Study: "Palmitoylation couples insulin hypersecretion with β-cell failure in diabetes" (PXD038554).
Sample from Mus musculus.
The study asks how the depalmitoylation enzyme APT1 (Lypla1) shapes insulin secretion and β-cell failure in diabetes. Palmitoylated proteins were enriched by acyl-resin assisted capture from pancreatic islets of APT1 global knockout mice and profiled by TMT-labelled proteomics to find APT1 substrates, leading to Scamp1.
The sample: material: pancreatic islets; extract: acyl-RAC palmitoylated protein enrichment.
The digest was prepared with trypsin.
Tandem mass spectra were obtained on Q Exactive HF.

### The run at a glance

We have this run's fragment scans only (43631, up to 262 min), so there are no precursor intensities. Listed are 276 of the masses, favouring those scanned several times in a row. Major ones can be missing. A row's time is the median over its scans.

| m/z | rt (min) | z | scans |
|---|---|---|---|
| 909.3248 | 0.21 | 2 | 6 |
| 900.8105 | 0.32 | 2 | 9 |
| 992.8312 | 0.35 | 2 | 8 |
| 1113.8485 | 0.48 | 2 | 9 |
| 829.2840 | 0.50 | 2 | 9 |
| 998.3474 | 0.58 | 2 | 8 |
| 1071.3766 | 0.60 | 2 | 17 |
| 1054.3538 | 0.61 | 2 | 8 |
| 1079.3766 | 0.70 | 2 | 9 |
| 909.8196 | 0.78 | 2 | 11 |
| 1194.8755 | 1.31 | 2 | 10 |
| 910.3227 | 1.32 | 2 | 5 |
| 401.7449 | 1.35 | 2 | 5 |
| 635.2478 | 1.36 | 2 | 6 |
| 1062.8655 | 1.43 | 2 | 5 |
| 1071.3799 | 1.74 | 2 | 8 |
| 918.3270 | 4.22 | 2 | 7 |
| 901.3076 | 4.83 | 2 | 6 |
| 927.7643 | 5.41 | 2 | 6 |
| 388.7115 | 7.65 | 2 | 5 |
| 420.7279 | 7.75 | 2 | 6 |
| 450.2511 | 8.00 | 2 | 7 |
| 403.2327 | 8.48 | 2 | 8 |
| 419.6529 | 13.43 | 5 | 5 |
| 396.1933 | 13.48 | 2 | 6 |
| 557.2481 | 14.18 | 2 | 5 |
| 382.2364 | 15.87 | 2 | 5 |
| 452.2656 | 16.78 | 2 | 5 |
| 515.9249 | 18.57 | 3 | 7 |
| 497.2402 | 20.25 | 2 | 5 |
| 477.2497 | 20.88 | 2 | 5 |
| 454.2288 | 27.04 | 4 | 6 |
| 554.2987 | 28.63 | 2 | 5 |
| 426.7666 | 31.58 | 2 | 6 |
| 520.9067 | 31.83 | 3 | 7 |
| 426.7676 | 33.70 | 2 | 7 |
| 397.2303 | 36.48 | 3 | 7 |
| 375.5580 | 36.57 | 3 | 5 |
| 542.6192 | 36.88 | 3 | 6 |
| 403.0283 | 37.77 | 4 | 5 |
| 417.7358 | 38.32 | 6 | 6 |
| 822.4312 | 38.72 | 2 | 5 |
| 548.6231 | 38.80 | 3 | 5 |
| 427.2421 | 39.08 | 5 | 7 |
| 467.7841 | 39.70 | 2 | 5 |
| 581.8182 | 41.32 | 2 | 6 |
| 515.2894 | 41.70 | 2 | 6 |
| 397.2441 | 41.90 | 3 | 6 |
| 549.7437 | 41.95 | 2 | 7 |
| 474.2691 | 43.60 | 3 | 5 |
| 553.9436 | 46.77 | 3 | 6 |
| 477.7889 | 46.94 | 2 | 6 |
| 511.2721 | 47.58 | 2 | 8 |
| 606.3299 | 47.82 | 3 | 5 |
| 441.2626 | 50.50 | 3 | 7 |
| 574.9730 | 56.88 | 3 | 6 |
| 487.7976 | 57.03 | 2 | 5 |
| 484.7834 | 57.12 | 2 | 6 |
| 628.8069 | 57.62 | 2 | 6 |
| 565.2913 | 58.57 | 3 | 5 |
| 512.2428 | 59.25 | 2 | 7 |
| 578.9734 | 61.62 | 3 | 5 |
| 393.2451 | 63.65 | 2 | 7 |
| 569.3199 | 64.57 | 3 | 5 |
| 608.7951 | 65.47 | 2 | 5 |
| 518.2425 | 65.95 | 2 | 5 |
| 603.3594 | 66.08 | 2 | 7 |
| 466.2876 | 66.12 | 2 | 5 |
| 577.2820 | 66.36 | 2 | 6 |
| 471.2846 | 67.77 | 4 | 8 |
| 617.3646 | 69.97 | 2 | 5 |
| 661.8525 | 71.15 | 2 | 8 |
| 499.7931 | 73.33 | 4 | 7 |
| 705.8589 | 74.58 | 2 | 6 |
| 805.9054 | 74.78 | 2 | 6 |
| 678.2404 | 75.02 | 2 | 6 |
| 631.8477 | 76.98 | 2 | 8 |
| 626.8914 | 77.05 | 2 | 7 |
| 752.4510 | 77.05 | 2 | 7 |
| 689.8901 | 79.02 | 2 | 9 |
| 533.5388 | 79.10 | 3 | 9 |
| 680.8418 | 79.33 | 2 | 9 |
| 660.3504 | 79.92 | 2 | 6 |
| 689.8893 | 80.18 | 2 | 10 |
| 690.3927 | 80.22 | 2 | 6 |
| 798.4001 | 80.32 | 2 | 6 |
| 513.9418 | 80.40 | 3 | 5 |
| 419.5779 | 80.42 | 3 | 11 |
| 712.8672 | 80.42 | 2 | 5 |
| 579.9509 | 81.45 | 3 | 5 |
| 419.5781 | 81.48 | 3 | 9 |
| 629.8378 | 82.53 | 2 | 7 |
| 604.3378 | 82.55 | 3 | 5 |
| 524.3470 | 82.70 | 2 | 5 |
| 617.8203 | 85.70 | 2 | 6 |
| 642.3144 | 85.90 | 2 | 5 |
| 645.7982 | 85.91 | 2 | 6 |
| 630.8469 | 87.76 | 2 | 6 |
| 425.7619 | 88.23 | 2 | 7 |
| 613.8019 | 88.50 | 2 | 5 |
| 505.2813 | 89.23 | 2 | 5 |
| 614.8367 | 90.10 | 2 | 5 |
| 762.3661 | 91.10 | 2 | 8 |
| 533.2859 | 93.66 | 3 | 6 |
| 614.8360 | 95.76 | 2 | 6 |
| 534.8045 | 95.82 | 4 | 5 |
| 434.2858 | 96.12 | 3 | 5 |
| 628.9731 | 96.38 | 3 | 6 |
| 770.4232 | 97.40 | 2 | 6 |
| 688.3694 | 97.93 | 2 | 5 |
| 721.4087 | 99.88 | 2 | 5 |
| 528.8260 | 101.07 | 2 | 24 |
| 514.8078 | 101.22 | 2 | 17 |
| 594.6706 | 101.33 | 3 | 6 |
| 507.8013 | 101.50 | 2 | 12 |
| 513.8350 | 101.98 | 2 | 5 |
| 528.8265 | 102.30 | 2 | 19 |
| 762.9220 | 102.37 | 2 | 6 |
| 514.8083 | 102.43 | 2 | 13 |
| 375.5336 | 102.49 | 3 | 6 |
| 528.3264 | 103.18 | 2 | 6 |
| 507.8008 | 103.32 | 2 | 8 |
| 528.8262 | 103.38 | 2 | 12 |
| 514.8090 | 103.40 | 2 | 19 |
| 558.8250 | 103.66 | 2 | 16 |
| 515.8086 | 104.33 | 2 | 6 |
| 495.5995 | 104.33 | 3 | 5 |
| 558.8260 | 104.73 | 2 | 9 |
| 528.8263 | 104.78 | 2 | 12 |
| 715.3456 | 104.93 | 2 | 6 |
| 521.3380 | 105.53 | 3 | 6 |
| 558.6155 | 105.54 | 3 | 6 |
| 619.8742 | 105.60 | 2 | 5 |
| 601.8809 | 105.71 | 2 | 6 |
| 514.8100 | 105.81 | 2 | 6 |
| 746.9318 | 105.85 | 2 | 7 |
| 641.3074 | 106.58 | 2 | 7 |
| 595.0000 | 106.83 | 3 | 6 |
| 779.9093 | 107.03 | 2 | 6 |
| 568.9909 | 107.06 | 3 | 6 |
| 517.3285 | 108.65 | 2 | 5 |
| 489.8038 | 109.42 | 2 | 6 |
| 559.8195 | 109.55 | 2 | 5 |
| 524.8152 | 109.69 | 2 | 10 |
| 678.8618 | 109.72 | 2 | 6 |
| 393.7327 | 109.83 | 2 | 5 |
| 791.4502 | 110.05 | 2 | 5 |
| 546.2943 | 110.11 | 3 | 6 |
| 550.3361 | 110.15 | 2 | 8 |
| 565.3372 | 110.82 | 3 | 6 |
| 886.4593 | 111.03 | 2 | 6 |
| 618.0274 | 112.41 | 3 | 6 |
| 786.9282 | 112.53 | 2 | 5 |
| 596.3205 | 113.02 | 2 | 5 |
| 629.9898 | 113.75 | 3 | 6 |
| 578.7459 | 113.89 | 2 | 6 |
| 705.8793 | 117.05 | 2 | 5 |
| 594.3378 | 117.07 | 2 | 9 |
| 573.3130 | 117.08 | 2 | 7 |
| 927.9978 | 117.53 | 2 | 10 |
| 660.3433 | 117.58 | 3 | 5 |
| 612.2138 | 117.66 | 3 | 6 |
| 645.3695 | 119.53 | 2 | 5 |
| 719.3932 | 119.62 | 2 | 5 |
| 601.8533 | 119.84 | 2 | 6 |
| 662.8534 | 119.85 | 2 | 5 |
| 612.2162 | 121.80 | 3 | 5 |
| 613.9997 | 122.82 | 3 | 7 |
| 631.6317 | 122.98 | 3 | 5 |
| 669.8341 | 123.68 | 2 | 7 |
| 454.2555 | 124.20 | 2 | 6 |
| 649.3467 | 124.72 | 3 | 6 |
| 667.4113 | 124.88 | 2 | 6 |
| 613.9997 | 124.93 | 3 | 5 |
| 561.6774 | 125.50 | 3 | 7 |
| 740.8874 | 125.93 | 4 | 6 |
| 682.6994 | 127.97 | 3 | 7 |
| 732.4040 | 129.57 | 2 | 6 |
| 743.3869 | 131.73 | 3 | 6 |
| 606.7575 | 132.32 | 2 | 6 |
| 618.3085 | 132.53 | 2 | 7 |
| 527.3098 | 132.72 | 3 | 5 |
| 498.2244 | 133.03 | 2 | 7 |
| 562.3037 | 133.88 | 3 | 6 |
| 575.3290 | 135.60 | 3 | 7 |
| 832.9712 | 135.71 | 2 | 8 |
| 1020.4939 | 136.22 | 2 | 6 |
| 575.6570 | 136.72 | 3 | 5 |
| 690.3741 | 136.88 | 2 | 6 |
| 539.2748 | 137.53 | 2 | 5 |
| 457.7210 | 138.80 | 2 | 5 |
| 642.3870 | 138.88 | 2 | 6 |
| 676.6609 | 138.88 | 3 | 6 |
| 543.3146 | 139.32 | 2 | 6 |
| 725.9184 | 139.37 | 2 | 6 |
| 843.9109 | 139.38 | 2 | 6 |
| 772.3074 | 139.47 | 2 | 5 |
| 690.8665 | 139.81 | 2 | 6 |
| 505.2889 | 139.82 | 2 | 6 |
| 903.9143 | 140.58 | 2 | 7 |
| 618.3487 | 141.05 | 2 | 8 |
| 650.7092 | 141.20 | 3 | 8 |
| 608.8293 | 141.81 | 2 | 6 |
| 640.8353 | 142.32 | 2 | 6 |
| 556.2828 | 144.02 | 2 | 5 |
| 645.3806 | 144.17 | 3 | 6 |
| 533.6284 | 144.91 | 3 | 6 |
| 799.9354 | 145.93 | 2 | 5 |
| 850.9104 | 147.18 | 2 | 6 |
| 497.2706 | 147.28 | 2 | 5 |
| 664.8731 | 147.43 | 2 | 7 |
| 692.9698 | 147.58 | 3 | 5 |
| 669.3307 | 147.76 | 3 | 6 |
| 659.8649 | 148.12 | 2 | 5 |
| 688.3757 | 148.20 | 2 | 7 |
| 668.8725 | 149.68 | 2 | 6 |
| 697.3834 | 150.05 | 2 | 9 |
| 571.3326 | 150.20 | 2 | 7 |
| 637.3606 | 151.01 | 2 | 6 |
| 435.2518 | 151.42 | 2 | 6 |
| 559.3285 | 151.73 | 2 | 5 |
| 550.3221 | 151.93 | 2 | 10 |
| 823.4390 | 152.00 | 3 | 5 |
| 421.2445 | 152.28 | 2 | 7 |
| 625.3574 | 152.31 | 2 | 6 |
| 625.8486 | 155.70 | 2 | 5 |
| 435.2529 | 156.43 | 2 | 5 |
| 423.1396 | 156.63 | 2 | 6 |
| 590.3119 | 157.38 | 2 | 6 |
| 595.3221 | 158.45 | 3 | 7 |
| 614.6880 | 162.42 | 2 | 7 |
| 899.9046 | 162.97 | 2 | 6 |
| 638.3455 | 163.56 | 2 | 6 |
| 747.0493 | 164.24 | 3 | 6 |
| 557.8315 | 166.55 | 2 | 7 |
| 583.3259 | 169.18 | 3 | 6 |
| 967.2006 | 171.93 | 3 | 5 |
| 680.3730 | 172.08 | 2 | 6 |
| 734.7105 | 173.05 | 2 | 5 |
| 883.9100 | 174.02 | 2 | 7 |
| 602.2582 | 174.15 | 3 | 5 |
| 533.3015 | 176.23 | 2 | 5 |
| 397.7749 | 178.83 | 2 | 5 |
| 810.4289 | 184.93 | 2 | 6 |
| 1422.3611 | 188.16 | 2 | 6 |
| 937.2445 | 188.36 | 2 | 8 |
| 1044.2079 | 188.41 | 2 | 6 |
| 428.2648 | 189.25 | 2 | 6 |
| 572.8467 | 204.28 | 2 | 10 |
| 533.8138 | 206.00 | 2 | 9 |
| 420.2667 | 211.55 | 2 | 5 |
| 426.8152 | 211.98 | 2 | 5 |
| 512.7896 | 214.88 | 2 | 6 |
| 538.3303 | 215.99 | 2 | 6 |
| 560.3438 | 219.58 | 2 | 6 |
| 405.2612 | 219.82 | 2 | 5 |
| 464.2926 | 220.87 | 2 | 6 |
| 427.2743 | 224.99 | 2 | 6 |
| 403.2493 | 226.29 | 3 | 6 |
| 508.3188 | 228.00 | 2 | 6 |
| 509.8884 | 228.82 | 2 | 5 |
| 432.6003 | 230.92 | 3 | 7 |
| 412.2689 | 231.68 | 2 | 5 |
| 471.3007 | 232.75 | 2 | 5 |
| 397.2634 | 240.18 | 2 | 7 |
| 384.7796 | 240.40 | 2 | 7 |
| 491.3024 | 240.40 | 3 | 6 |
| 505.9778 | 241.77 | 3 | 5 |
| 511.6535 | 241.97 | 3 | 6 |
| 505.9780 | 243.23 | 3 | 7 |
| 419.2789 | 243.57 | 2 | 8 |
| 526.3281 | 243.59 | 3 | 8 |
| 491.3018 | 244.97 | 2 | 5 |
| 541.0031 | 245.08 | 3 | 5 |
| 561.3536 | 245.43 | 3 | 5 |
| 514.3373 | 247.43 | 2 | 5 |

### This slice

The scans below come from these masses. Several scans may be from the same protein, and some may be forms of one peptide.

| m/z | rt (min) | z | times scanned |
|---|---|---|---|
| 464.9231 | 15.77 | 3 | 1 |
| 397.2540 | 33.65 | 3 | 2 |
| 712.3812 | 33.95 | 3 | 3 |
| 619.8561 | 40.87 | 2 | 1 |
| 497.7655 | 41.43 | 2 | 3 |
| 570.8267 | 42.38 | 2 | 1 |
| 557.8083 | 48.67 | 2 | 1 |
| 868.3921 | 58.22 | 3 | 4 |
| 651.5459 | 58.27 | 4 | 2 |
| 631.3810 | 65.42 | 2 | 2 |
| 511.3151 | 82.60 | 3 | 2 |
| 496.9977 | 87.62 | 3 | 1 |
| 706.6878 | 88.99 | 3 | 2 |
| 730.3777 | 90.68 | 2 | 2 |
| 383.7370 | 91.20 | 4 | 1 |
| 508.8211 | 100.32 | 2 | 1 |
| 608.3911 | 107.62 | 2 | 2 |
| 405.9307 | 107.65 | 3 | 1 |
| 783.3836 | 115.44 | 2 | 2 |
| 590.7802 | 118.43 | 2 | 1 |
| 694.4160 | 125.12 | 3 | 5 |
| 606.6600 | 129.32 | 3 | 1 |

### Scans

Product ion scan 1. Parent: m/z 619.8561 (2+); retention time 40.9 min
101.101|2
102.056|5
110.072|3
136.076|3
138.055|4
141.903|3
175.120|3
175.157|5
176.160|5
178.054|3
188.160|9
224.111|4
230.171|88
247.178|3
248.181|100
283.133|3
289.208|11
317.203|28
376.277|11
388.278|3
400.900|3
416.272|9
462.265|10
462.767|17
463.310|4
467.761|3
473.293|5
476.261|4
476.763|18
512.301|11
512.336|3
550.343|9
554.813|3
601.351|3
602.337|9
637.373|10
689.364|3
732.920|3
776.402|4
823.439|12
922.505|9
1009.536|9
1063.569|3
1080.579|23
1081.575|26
Peptide candidates:
1. (tmt)-SVGESSSK(tmt) - 0.99
Peak labels:
102.056: imm(E)
230.171: tag ion
289.208: a1
317.203: b1
376.277: y1
388.278: a2
416.272: b2
463.310: y2
473.293: b3
550.343: y3
602.337: b4
637.373: y4
689.364: b5
776.402: b6
823.439: y6
922.505: y7

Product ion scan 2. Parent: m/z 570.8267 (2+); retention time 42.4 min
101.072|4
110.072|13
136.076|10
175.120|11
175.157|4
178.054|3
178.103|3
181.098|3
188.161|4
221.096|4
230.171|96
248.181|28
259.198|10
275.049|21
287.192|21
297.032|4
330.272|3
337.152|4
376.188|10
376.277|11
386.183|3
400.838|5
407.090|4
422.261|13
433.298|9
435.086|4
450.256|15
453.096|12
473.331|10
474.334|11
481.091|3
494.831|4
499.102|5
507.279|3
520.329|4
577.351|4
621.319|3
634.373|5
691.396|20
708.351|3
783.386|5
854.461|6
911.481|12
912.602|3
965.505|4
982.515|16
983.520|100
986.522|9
Peptide candidates:
1. (tmt)-GYGSGGGK(tmt) - 0.98
Peak labels:
136.076: imm(Y)
230.171: tag ion
259.198: a1
287.192: b1
376.277: y1
422.261: a2
433.298: y2
450.256: b2
507.279: b3
634.373: y5
691.396: y6
708.351: b6
854.461: y7

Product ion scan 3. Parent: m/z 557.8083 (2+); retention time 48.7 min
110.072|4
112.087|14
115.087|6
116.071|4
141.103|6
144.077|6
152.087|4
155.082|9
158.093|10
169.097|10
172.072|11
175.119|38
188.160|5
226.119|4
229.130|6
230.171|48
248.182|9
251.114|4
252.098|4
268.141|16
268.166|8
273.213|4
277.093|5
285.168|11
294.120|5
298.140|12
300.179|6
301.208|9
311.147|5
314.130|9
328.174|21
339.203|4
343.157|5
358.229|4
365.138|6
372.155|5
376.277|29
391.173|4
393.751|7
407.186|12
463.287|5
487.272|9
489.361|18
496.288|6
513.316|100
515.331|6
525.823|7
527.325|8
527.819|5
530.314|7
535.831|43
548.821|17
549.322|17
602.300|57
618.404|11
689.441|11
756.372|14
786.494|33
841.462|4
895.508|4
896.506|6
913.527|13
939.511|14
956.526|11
Peptide candidates:
1. (tmt)-AGEDPGLAR - 0.99
Peak labels:
112.087: imm(R-NH3)
158.093: y1-NH3
175.119: y1
229.130: y2-NH3
230.171: tag ion
268.166: int. PGL
273.213: a1
301.208: b1
339.203: int. PGLA
358.229: b2
487.272: b3
496.288: y5-NH3
513.316: y5
602.300: b4
756.372: b6

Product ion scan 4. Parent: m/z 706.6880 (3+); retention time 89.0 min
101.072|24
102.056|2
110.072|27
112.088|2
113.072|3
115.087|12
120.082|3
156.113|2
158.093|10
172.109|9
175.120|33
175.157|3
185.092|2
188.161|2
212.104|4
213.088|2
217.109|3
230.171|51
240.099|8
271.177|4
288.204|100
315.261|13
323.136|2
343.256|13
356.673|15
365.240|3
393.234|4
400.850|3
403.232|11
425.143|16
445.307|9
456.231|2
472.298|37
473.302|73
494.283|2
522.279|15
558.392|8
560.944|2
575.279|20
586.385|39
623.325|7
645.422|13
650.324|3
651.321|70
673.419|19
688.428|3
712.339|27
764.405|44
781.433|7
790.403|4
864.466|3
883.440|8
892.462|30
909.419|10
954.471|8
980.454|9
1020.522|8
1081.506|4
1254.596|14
Peptide candidates:
1. (tmt)-YEELQQTAGRHGDDLR at M+1 - 0.85
2. (tmt)-YEELQQ(deam)TAGRHGDDLR - 0.05
Peak labels under the best match:
101.072: imm(Q)
102.056: imm(E)
110.072: imm(H)
112.088: imm(R-NH3)
158.093: y1-NH3
175.120: y1
230.171: tag ion
271.177: y2-NH3
288.204: y2
356.673: y6++
365.240: a1
393.234: b1
403.232: y3
425.143: int. HGDD
494.283: a2
522.279: b2
575.279: y5
623.325: a3
651.321: b3
712.339: y6
764.405: b4
864.466: a5
892.462: b5
1020.522: b6

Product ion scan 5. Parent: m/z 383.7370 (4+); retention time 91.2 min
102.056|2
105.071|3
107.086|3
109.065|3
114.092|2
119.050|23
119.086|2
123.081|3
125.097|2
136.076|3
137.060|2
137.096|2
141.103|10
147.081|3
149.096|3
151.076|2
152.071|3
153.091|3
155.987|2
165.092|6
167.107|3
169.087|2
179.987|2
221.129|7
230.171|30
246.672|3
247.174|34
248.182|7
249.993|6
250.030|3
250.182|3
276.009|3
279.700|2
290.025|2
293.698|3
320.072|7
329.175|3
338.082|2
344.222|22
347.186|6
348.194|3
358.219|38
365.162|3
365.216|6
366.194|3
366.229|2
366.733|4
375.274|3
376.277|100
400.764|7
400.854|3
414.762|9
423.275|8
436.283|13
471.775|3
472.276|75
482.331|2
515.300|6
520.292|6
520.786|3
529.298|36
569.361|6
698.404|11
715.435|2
Peptide candidates:
1. (tmt)-LRSEIDNVK(tmt) - 0.99
Peak labels:
102.056: imm(E)
230.171: tag ion
250.182: b2++
293.698: b3++
358.219: b4++
376.277: y1
414.762: b5++
472.276: b6++
482.331: b2-NH3
520.292: b7-H2O++
520.786: b7-NH3++
529.298: b7++
569.361: b3-NH3
698.404: b4-NH3
715.435: b4

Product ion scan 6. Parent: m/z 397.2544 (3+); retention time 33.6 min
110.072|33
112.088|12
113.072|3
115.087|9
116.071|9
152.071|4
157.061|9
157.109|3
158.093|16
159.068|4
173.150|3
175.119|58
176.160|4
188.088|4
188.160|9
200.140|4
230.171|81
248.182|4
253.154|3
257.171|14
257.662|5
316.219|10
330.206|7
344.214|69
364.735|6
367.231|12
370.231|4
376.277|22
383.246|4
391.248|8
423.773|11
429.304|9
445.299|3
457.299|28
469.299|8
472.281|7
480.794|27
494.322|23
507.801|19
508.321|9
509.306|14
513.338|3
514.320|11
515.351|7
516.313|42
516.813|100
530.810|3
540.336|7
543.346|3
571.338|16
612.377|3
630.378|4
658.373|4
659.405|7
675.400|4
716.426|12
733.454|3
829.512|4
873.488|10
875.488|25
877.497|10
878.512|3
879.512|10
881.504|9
Peptide candidates:
1. (tmt)-NLGGK(tmt)SR - 0.70
Peak labels:
112.088: imm(R-NH3)
157.109: y1-H2O
158.093: y1-NH3
175.119: y1
230.171: tag ion
316.219: a1
330.206: y4-NH3++
344.214: b1
367.231: y5++
391.248: parent-H2O+++
423.773: y6++
429.304: a2
457.299: b2
508.321: b6++
514.320: b3
543.346: a4
571.338: b4
659.405: y4-NH3
716.426: y5-NH3
733.454: y5
829.512: y6-NH3

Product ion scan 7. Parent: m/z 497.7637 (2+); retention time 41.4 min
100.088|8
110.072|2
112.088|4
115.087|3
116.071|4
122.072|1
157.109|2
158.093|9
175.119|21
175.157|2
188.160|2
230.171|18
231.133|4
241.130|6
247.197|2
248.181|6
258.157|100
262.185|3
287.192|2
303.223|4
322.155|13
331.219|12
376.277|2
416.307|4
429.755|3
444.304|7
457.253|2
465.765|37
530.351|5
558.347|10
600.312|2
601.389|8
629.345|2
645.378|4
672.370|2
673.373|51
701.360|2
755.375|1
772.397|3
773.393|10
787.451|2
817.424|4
Peptide candidates: no reliable match

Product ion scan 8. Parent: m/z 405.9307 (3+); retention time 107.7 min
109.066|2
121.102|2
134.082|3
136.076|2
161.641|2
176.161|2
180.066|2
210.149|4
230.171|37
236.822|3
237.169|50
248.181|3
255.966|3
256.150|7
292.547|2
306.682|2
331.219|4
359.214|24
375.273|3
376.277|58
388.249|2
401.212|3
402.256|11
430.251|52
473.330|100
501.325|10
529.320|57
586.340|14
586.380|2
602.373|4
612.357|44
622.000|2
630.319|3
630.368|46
Peptide candidates:
1. (tmt)-EAVTIPK(tmt) - 0.98
Peak labels:
230.171: tag ion
237.169: y2++
331.219: a1
359.214: b1
376.277: y1
402.256: a2
430.251: b2
473.330: y2
501.325: a3
529.320: b3
602.373: a4
612.357: b4-H2O
630.368: b4

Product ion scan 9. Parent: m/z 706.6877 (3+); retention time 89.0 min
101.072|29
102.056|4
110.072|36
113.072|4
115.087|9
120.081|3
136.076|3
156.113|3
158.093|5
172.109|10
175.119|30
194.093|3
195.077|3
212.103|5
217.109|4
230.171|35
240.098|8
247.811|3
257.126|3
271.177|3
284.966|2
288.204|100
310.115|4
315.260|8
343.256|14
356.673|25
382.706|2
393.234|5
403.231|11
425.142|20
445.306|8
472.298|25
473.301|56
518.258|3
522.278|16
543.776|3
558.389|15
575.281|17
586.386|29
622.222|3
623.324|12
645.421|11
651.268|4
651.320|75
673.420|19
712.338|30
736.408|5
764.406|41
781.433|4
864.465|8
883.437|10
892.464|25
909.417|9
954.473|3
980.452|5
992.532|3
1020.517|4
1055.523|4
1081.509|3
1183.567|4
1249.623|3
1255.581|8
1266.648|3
Peptide candidates:
1. (tmt)-YEELQQTAGRHGDDLR at M+1 - 0.85
2. (tmt)-YEELQQ(deam)TAGRHGDDLR - 0.05
Peak labels under the best match:
101.072: imm(Q)
102.056: imm(E)
110.072: imm(H)
136.076: imm(Y)
158.093: y1-NH3
175.119: y1
230.171: tag ion
257.126: int. QQ
271.177: y2-NH3
288.204: y2
310.115: int. HGD
356.673: y6++
393.234: b1
403.231: y3
425.142: int. HGDD
518.258: y4
522.278: b2
575.281: y5
623.324: a3
651.320: b3
712.338: y6
736.408: a4
764.406: b4
864.465: a5
892.464: b5
992.532: a6
1020.517: b6
1249.623: b9

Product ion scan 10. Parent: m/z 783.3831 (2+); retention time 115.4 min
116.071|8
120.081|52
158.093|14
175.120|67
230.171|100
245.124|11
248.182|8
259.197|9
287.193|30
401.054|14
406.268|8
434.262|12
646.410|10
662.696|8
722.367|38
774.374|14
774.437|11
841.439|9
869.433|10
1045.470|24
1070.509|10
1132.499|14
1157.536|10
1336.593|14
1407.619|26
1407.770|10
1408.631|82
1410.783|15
Peptide candidates:
1. (tmt)-GFSSGGFSGGSFSR - 0.99
Peak labels:
120.081: imm(F)
158.093: y1-NH3
175.120: y1
230.171: tag ion
245.124: y2-NH3
259.197: a1
287.193: b1
406.268: a2
434.262: b2
722.367: b6
774.374: parent-H2O++
841.439: a7
869.433: b7
1045.470: y11
1070.509: b10
1132.499: y12
1157.536: b11

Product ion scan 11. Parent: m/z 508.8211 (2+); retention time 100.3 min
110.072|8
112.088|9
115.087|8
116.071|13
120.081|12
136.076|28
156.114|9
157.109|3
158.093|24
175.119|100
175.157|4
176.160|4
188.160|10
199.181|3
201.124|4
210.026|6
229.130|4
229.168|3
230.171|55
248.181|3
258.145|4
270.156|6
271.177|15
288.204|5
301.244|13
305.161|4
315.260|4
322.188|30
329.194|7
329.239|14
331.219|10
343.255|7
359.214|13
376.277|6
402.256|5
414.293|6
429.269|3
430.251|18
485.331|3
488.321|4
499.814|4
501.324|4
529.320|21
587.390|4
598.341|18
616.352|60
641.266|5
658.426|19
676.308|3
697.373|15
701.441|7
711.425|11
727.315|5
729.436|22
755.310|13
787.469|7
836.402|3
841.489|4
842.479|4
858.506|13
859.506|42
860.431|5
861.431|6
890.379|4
Peptide candidates:
1. (tmt)-EAVSLLR - 0.99
Peak labels:
112.088: imm(R-NH3)
157.109: y1-H2O
158.093: y1-NH3
175.119: y1
201.124: int. SL
230.171: tag ion
258.145: int. AVS
271.177: y2-NH3
288.204: y2
331.219: a1
359.214: b1
402.256: a2
430.251: b2
488.321: y4
499.814: parent-H2O++
501.324: a3
529.320: b3
587.390: y5
598.341: b4-H2O
616.352: b4
658.426: y6
701.441: a5
711.425: b5-H2O
729.436: b5

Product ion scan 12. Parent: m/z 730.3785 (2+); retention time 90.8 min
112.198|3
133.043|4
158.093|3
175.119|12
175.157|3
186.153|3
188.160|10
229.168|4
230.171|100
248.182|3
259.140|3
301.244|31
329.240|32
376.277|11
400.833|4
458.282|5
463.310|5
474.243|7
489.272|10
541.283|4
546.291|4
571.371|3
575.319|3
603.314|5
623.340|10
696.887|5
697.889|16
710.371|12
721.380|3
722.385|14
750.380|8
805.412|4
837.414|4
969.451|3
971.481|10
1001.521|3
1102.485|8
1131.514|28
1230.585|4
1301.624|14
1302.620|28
Peptide candidates:
1. (tmt)-VC(cam)GGFSC(cam)SK(tmt) - 0.99
Peak labels:
133.043: imm(C(cam))
230.171: tag ion
301.244: a1
329.240: b1
376.277: y1
463.310: y2
489.272: b2
546.291: b3
575.319: a4
603.314: b4
623.340: y3
710.371: y4
722.385: a5
750.380: b5
837.414: b6
971.481: y7
1131.514: y8

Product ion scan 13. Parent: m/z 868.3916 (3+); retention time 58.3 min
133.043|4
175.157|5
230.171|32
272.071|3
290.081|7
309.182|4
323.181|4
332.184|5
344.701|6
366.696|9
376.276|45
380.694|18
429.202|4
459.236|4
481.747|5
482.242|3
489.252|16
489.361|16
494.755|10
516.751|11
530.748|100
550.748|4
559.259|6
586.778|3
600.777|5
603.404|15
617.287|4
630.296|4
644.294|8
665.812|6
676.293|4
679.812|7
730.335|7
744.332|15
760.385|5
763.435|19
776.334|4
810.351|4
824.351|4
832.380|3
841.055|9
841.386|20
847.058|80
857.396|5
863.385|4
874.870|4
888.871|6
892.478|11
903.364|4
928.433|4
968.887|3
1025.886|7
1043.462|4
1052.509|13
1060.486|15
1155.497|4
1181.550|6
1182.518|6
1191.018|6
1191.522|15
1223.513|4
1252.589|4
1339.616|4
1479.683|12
Peptide candidates:
1. (tmt)-GSDRDGGADGM(ox)SAEC(cam)EC(cam)NIK(tmt) - 0.99
Peak labels:
133.043: imm(C(cam))
230.171: tag ion
272.071: int. EC(cam)-H2O
290.081: int. EC(cam)
323.181: b4++
376.276: y1
380.694: b5++
429.202: b7-NH3++
489.252: b3
489.361: y2
530.748: b9++
550.748: b10-NH3++
559.259: b10++
603.404: y3
676.293: b12++
760.385: b5
763.435: y4
776.334: b14++
847.058: parent-CH4SO+++
857.396: b7-NH3
892.478: y5
928.433: b8-NH3
1043.462: b9-NH3
1052.509: y6
1060.486: b9
1181.550: y7
1252.589: y8
1339.616: y9
1479.683: y11-CH4SO

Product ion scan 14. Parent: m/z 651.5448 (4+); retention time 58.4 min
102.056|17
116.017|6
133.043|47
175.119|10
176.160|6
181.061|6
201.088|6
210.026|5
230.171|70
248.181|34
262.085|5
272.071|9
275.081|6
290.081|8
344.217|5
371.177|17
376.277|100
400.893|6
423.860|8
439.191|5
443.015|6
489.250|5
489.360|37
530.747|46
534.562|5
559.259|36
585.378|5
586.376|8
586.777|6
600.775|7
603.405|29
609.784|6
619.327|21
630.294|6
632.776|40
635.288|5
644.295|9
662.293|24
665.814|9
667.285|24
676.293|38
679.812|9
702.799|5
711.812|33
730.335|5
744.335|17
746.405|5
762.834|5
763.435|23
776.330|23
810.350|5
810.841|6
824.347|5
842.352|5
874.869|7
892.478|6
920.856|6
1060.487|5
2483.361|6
Same neutral mass as scan 13, at another charge and at about the same time. Shared peaks include that scan's b10++, b12++, b14++, y1, y2, y3, y4 and y5.
Peptide candidates:
1. (tmt)-GSDRDGGADGM(ox)SAEC(cam)EC(cam)NIK(tmt) - 0.99
Peak labels:
102.056: imm(E)
133.043: imm(C(cam))
201.088: int. AE
230.171: tag ion
262.085: int. EC(cam)-CO
272.071: int. EC(cam)-H2O
275.081: int. C(cam)N
290.081: int. EC(cam)
376.277: y1
489.250: b3
489.360: y2
530.747: b9++
559.259: b10++
586.376: y3-NH3
603.405: y3
632.776: b11++
667.285: b12-H2O++
676.293: b12++
702.799: b13-H2O++
711.812: b13++
746.405: y4-NH3
763.435: y4
776.330: b14++
892.478: y5
1060.487: b9

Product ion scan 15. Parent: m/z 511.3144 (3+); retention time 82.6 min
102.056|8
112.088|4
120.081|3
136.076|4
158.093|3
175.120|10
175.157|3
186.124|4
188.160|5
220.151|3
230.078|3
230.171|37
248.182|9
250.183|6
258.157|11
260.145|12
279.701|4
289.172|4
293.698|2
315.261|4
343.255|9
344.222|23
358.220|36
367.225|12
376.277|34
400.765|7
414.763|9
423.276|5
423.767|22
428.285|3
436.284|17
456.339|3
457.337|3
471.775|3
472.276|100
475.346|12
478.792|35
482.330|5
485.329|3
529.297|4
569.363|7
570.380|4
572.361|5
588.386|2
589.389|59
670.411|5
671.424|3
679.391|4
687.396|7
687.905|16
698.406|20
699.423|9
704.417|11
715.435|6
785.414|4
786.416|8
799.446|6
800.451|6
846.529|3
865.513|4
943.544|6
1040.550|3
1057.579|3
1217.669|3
The same neutral mass as scan 5, in a different charge state, but 9 min earlier. Recurring here: scan 5's b2++, b3++, b4, b4++, b5++, b6++, b7++ and y1.
Peptide candidates:
1. (tmt)-LRSEIDNVK(tmt) - 0.99
Peak labels:
102.056: imm(E)
112.088: imm(R-NH3)
230.078: int. DN
230.171: tag ion
250.183: b2++
293.698: b3++
315.261: a1
343.255: b1
358.220: b4++
376.277: y1
414.763: b5++
457.337: y2-H2O
472.276: b6++
475.346: y2
482.330: b2-NH3
529.297: b7++
569.363: b3-NH3
572.361: y3-NH3
589.389: y3
687.396: y4-NH3
698.406: b4-NH3
704.417: y4
715.435: b4
943.544: b6
1057.579: b7

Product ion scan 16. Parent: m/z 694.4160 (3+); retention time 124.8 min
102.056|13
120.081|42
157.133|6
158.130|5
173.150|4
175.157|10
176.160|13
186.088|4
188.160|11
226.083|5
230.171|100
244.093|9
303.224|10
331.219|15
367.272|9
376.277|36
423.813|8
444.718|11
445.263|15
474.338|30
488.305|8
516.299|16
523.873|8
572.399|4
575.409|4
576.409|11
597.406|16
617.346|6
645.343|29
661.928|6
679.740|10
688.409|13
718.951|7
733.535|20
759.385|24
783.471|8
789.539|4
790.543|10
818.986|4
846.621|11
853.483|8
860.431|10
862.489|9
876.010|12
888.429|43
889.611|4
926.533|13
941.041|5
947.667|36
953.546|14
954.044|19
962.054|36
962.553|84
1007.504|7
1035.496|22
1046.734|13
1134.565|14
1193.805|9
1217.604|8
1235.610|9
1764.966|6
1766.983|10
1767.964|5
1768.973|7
Peptide candidates:
1. (tmt)-TNAENEFVTIK(tmt)K(tmt) - 0.99
Peak labels:
102.056: imm(E)
120.081: imm(F)
186.088: int. NA
226.083: int. EN-H2O
230.171: tag ion
244.093: int. EN
303.224: a1
331.219: b1
367.272: y2++
376.277: y1
423.813: y3++
445.263: b2
474.338: y4++
488.305: a3
516.299: b3
523.873: y5++
572.399: int. TIK(tmt)
597.406: y6++
617.346: a4
645.343: b4
661.928: y7++
688.409: parent-H2O+++
718.951: y8++
733.535: y2
759.385: b5
783.471: y9++
818.986: y10++
846.621: y3
853.483: b11++
860.431: a6
876.010: y11++
888.429: b6
947.667: y4
1007.504: a7
1035.496: b7
1046.734: y5
1134.565: b8
1193.805: y6
1217.604: b9-H2O
1235.610: b9

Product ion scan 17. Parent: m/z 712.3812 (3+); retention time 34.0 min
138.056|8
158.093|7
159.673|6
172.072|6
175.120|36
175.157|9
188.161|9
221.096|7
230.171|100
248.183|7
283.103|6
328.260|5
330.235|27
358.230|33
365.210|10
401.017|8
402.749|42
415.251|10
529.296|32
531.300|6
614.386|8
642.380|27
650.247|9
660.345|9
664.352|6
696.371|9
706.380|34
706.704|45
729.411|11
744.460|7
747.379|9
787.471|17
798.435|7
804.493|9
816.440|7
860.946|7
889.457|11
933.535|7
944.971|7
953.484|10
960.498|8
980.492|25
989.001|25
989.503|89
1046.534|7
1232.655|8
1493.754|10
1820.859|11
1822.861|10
Peptide candidates:
1. (tmt)-QGNLSSSGNQEGSQK(tmt)R - 0.99
Peak labels:
158.093: y1-NH3
172.072: int. GN
175.120: y1
230.171: tag ion
330.235: a1
358.230: b1
402.749: y5++
415.251: b2
529.296: b3
531.300: y7++
614.386: a4
642.380: b4
660.345: y10++
706.380: parent-H2O+++
706.704: parent-NH3+++
729.411: b5
747.379: y12++
787.471: y5-NH3
798.435: b6-H2O
804.493: y5
816.440: b6
860.946: y14++
889.457: y15++
933.535: y6
960.498: b8
1232.655: y9
1493.754: y12

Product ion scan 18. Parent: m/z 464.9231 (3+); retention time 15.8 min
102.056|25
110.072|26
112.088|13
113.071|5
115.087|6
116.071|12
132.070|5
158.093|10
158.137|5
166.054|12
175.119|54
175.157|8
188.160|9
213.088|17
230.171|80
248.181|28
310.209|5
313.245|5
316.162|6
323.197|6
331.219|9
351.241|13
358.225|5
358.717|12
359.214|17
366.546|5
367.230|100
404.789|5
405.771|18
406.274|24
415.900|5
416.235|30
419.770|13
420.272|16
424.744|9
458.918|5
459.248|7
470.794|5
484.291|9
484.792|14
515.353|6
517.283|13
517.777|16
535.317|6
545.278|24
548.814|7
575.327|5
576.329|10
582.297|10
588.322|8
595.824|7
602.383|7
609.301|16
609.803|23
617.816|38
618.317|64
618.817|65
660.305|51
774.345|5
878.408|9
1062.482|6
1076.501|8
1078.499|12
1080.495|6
Peptide candidates:
1. (tmt)-EGEDNSK(tmt)R - 0.99
Peak labels:
102.056: imm(E)
112.088: imm(R-NH3)
158.093: y1-NH3
175.119: y1
230.171: tag ion
310.209: y3++
331.219: a1
358.225: y4-H2O++
358.717: y4-NH3++
359.214: b1
367.230: y4++
416.235: b2
424.744: y5++
458.918: parent-H2O+++
459.248: parent-NH3+++
515.353: y2-NH3
517.283: a3
517.777: y7++
545.278: b3
602.383: y3-NH3
660.305: b4
774.345: b5

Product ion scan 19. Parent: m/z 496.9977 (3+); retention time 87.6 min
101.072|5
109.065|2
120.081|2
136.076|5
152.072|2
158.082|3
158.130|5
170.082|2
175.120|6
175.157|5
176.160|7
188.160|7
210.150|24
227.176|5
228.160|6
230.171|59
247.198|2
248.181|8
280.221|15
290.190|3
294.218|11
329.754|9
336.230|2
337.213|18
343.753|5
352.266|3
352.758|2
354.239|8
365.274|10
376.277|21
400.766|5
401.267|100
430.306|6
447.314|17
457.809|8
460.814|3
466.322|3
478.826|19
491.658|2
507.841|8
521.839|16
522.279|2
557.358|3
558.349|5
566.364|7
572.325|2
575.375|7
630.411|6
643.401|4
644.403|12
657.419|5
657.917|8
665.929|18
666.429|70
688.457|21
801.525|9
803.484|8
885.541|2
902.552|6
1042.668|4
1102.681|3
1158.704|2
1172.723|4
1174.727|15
Peptide candidates:
1. (tmt)-K(tmt)VDLQAK(tmt) - 0.99
Peak labels:
101.072: imm(Q)
230.171: tag ion
294.218: b1++
343.753: b2++
376.277: y1
401.267: b3++
447.314: y2
457.809: b4++
521.839: b5++
557.358: b6++
558.349: y3-NH3
575.375: y3
688.457: y4
801.525: b3
803.484: y5
902.552: y6
1042.668: b5

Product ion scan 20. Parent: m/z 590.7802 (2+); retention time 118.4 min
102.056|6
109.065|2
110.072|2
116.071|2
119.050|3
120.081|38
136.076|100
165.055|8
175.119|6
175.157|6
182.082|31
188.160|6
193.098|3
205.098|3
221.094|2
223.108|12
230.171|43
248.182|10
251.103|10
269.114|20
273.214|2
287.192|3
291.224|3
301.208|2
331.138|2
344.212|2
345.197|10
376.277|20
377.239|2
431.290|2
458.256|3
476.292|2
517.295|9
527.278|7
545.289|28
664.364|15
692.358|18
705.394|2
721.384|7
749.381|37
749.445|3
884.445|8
Peptide candidates:
1. (tmt)-GGGGSFGYSY - 0.99
Peak labels:
120.081: imm(F)
136.076: imm(Y)
182.082: y1
193.098: int. GY-CO
205.098: int. FG
221.094: int. GY
230.171: tag ion
251.103: y2-H2O
269.114: y2
287.192: b1
344.212: b2
458.256: b4
517.295: a5
527.278: b5-H2O
545.289: b5
664.364: a6
692.358: b6
721.384: a7
749.381: b7

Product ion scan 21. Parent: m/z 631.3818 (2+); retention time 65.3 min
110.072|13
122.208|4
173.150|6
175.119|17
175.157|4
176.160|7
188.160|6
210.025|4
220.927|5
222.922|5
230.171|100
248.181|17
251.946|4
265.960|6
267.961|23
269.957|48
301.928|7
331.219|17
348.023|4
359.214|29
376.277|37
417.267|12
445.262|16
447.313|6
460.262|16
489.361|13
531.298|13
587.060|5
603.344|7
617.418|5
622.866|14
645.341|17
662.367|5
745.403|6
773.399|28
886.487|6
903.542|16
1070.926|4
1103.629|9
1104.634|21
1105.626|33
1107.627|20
Peptide candidates:
1. (tmt)-ETANQLK(tmt) - 0.99
Peak labels:
230.171: tag ion
331.219: a1
359.214: b1
376.277: y1
460.262: b2
489.361: y2
531.298: b3
617.418: y3
622.866: parent-NH3++
645.341: b4
745.403: a5
773.399: b5
886.487: b6
903.542: y6

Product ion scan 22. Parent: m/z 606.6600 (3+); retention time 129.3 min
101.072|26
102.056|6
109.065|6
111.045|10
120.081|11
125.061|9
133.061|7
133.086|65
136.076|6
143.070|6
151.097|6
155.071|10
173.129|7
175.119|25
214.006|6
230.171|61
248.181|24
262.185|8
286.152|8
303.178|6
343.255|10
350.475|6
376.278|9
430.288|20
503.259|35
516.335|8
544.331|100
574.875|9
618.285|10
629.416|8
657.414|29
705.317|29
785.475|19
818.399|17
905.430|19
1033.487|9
Peptide candidates:
1. (tmt)-ISNLQQSISDAEQR - 0.99
Peak labels:
101.072: imm(Q)
102.056: imm(E)
175.119: y1
230.171: tag ion
286.152: y2-NH3
303.178: y2
343.255: b1
430.288: b2
503.259: y4
516.335: a3
544.331: b3
618.285: y5
629.416: a4
657.414: b4
705.317: y6
785.475: b5
818.399: y7
905.430: y8
1033.487: y9

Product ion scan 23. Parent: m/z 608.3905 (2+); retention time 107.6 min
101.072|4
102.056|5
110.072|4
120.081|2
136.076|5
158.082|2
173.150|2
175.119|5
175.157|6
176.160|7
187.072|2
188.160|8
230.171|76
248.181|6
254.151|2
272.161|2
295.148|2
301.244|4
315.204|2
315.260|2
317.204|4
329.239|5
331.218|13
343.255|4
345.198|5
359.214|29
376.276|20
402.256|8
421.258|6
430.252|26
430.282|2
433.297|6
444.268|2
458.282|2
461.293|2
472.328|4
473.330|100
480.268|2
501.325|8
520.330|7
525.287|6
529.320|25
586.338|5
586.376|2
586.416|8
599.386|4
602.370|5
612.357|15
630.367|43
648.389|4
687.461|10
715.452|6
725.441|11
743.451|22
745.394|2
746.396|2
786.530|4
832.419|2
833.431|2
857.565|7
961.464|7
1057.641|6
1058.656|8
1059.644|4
The same neutral mass as scan 8, at another charge and at about the same time. Recurring here: that scan's b1, b2, b3, b4, y1 and y2.
Peptide candidates:
1. (tmt)-EAVTIPK(tmt) - 0.99
Peak labels:
102.056: imm(E)
230.171: tag ion
254.151: int. AVT-H2O
272.161: int. AVT
331.218: a1
359.214: b1
376.276: y1
402.256: a2
430.252: b2
473.330: y2
501.325: a3
529.320: b3
586.416: y3
599.386: parent-H2O++
602.370: a4
612.357: b4-H2O
630.367: b4
687.461: y4
715.452: a5
725.441: b5-H2O
743.451: b5
786.530: y5
857.565: y6

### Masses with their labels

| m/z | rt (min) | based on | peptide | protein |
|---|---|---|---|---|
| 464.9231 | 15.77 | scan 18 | (tmt)-EGEDNSK(tmt)R | - |
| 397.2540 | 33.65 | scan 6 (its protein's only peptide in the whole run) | (tmt)-NLGGK(tmt)SR (uncertain) | Mrpl27, if the peptide is right (rests on one peptide) |
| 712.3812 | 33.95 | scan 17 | (tmt)-QGNLSSSGNQEGSQK(tmt)R | - |
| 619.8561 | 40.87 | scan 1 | (tmt)-SVGESSSK(tmt) | - |
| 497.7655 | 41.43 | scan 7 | unknown | - |
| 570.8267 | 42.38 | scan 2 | (tmt)-GYGSGGGK(tmt) | - |
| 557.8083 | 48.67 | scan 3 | (tmt)-AGEDPGLAR | - |
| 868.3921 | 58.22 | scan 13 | (tmt)-GSDRDGGADGM(ox)SAEC(cam)EC(cam)NIK(tmt) | - |
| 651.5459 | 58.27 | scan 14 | (tmt)-GSDRDGGADGM(ox)SAEC(cam)EC(cam)NIK(tmt) | - |
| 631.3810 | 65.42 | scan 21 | (tmt)-ETANQLK(tmt) | Scarb2 |
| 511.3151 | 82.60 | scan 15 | (tmt)-LRSEIDNVK(tmt) | - |
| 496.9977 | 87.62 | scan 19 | (tmt)-K(tmt)VDLQAK(tmt) | - |
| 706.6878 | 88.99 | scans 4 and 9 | (tmt)-YEELQQTAGRHGDDLR at M+1 | - |
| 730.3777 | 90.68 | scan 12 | (tmt)-VC(cam)GGFSC(cam)SK(tmt) | Tspan13 |
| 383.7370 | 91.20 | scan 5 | (tmt)-LRSEIDNVK(tmt) | - |
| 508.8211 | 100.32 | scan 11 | (tmt)-EAVSLLR | - |
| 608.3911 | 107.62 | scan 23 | (tmt)-EAVTIPK(tmt) | - |
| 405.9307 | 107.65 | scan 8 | (tmt)-EAVTIPK(tmt) | - |
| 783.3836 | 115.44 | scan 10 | (tmt)-GFSSGGFSGGSFSR | - |
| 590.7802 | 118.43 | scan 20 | (tmt)-GGGGSFGYSY | - |
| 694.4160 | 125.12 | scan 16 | (tmt)-TNAENEFVTIK(tmt)K(tmt) | - |
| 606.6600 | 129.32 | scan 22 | (tmt)-ISNLQQSISDAEQR | - |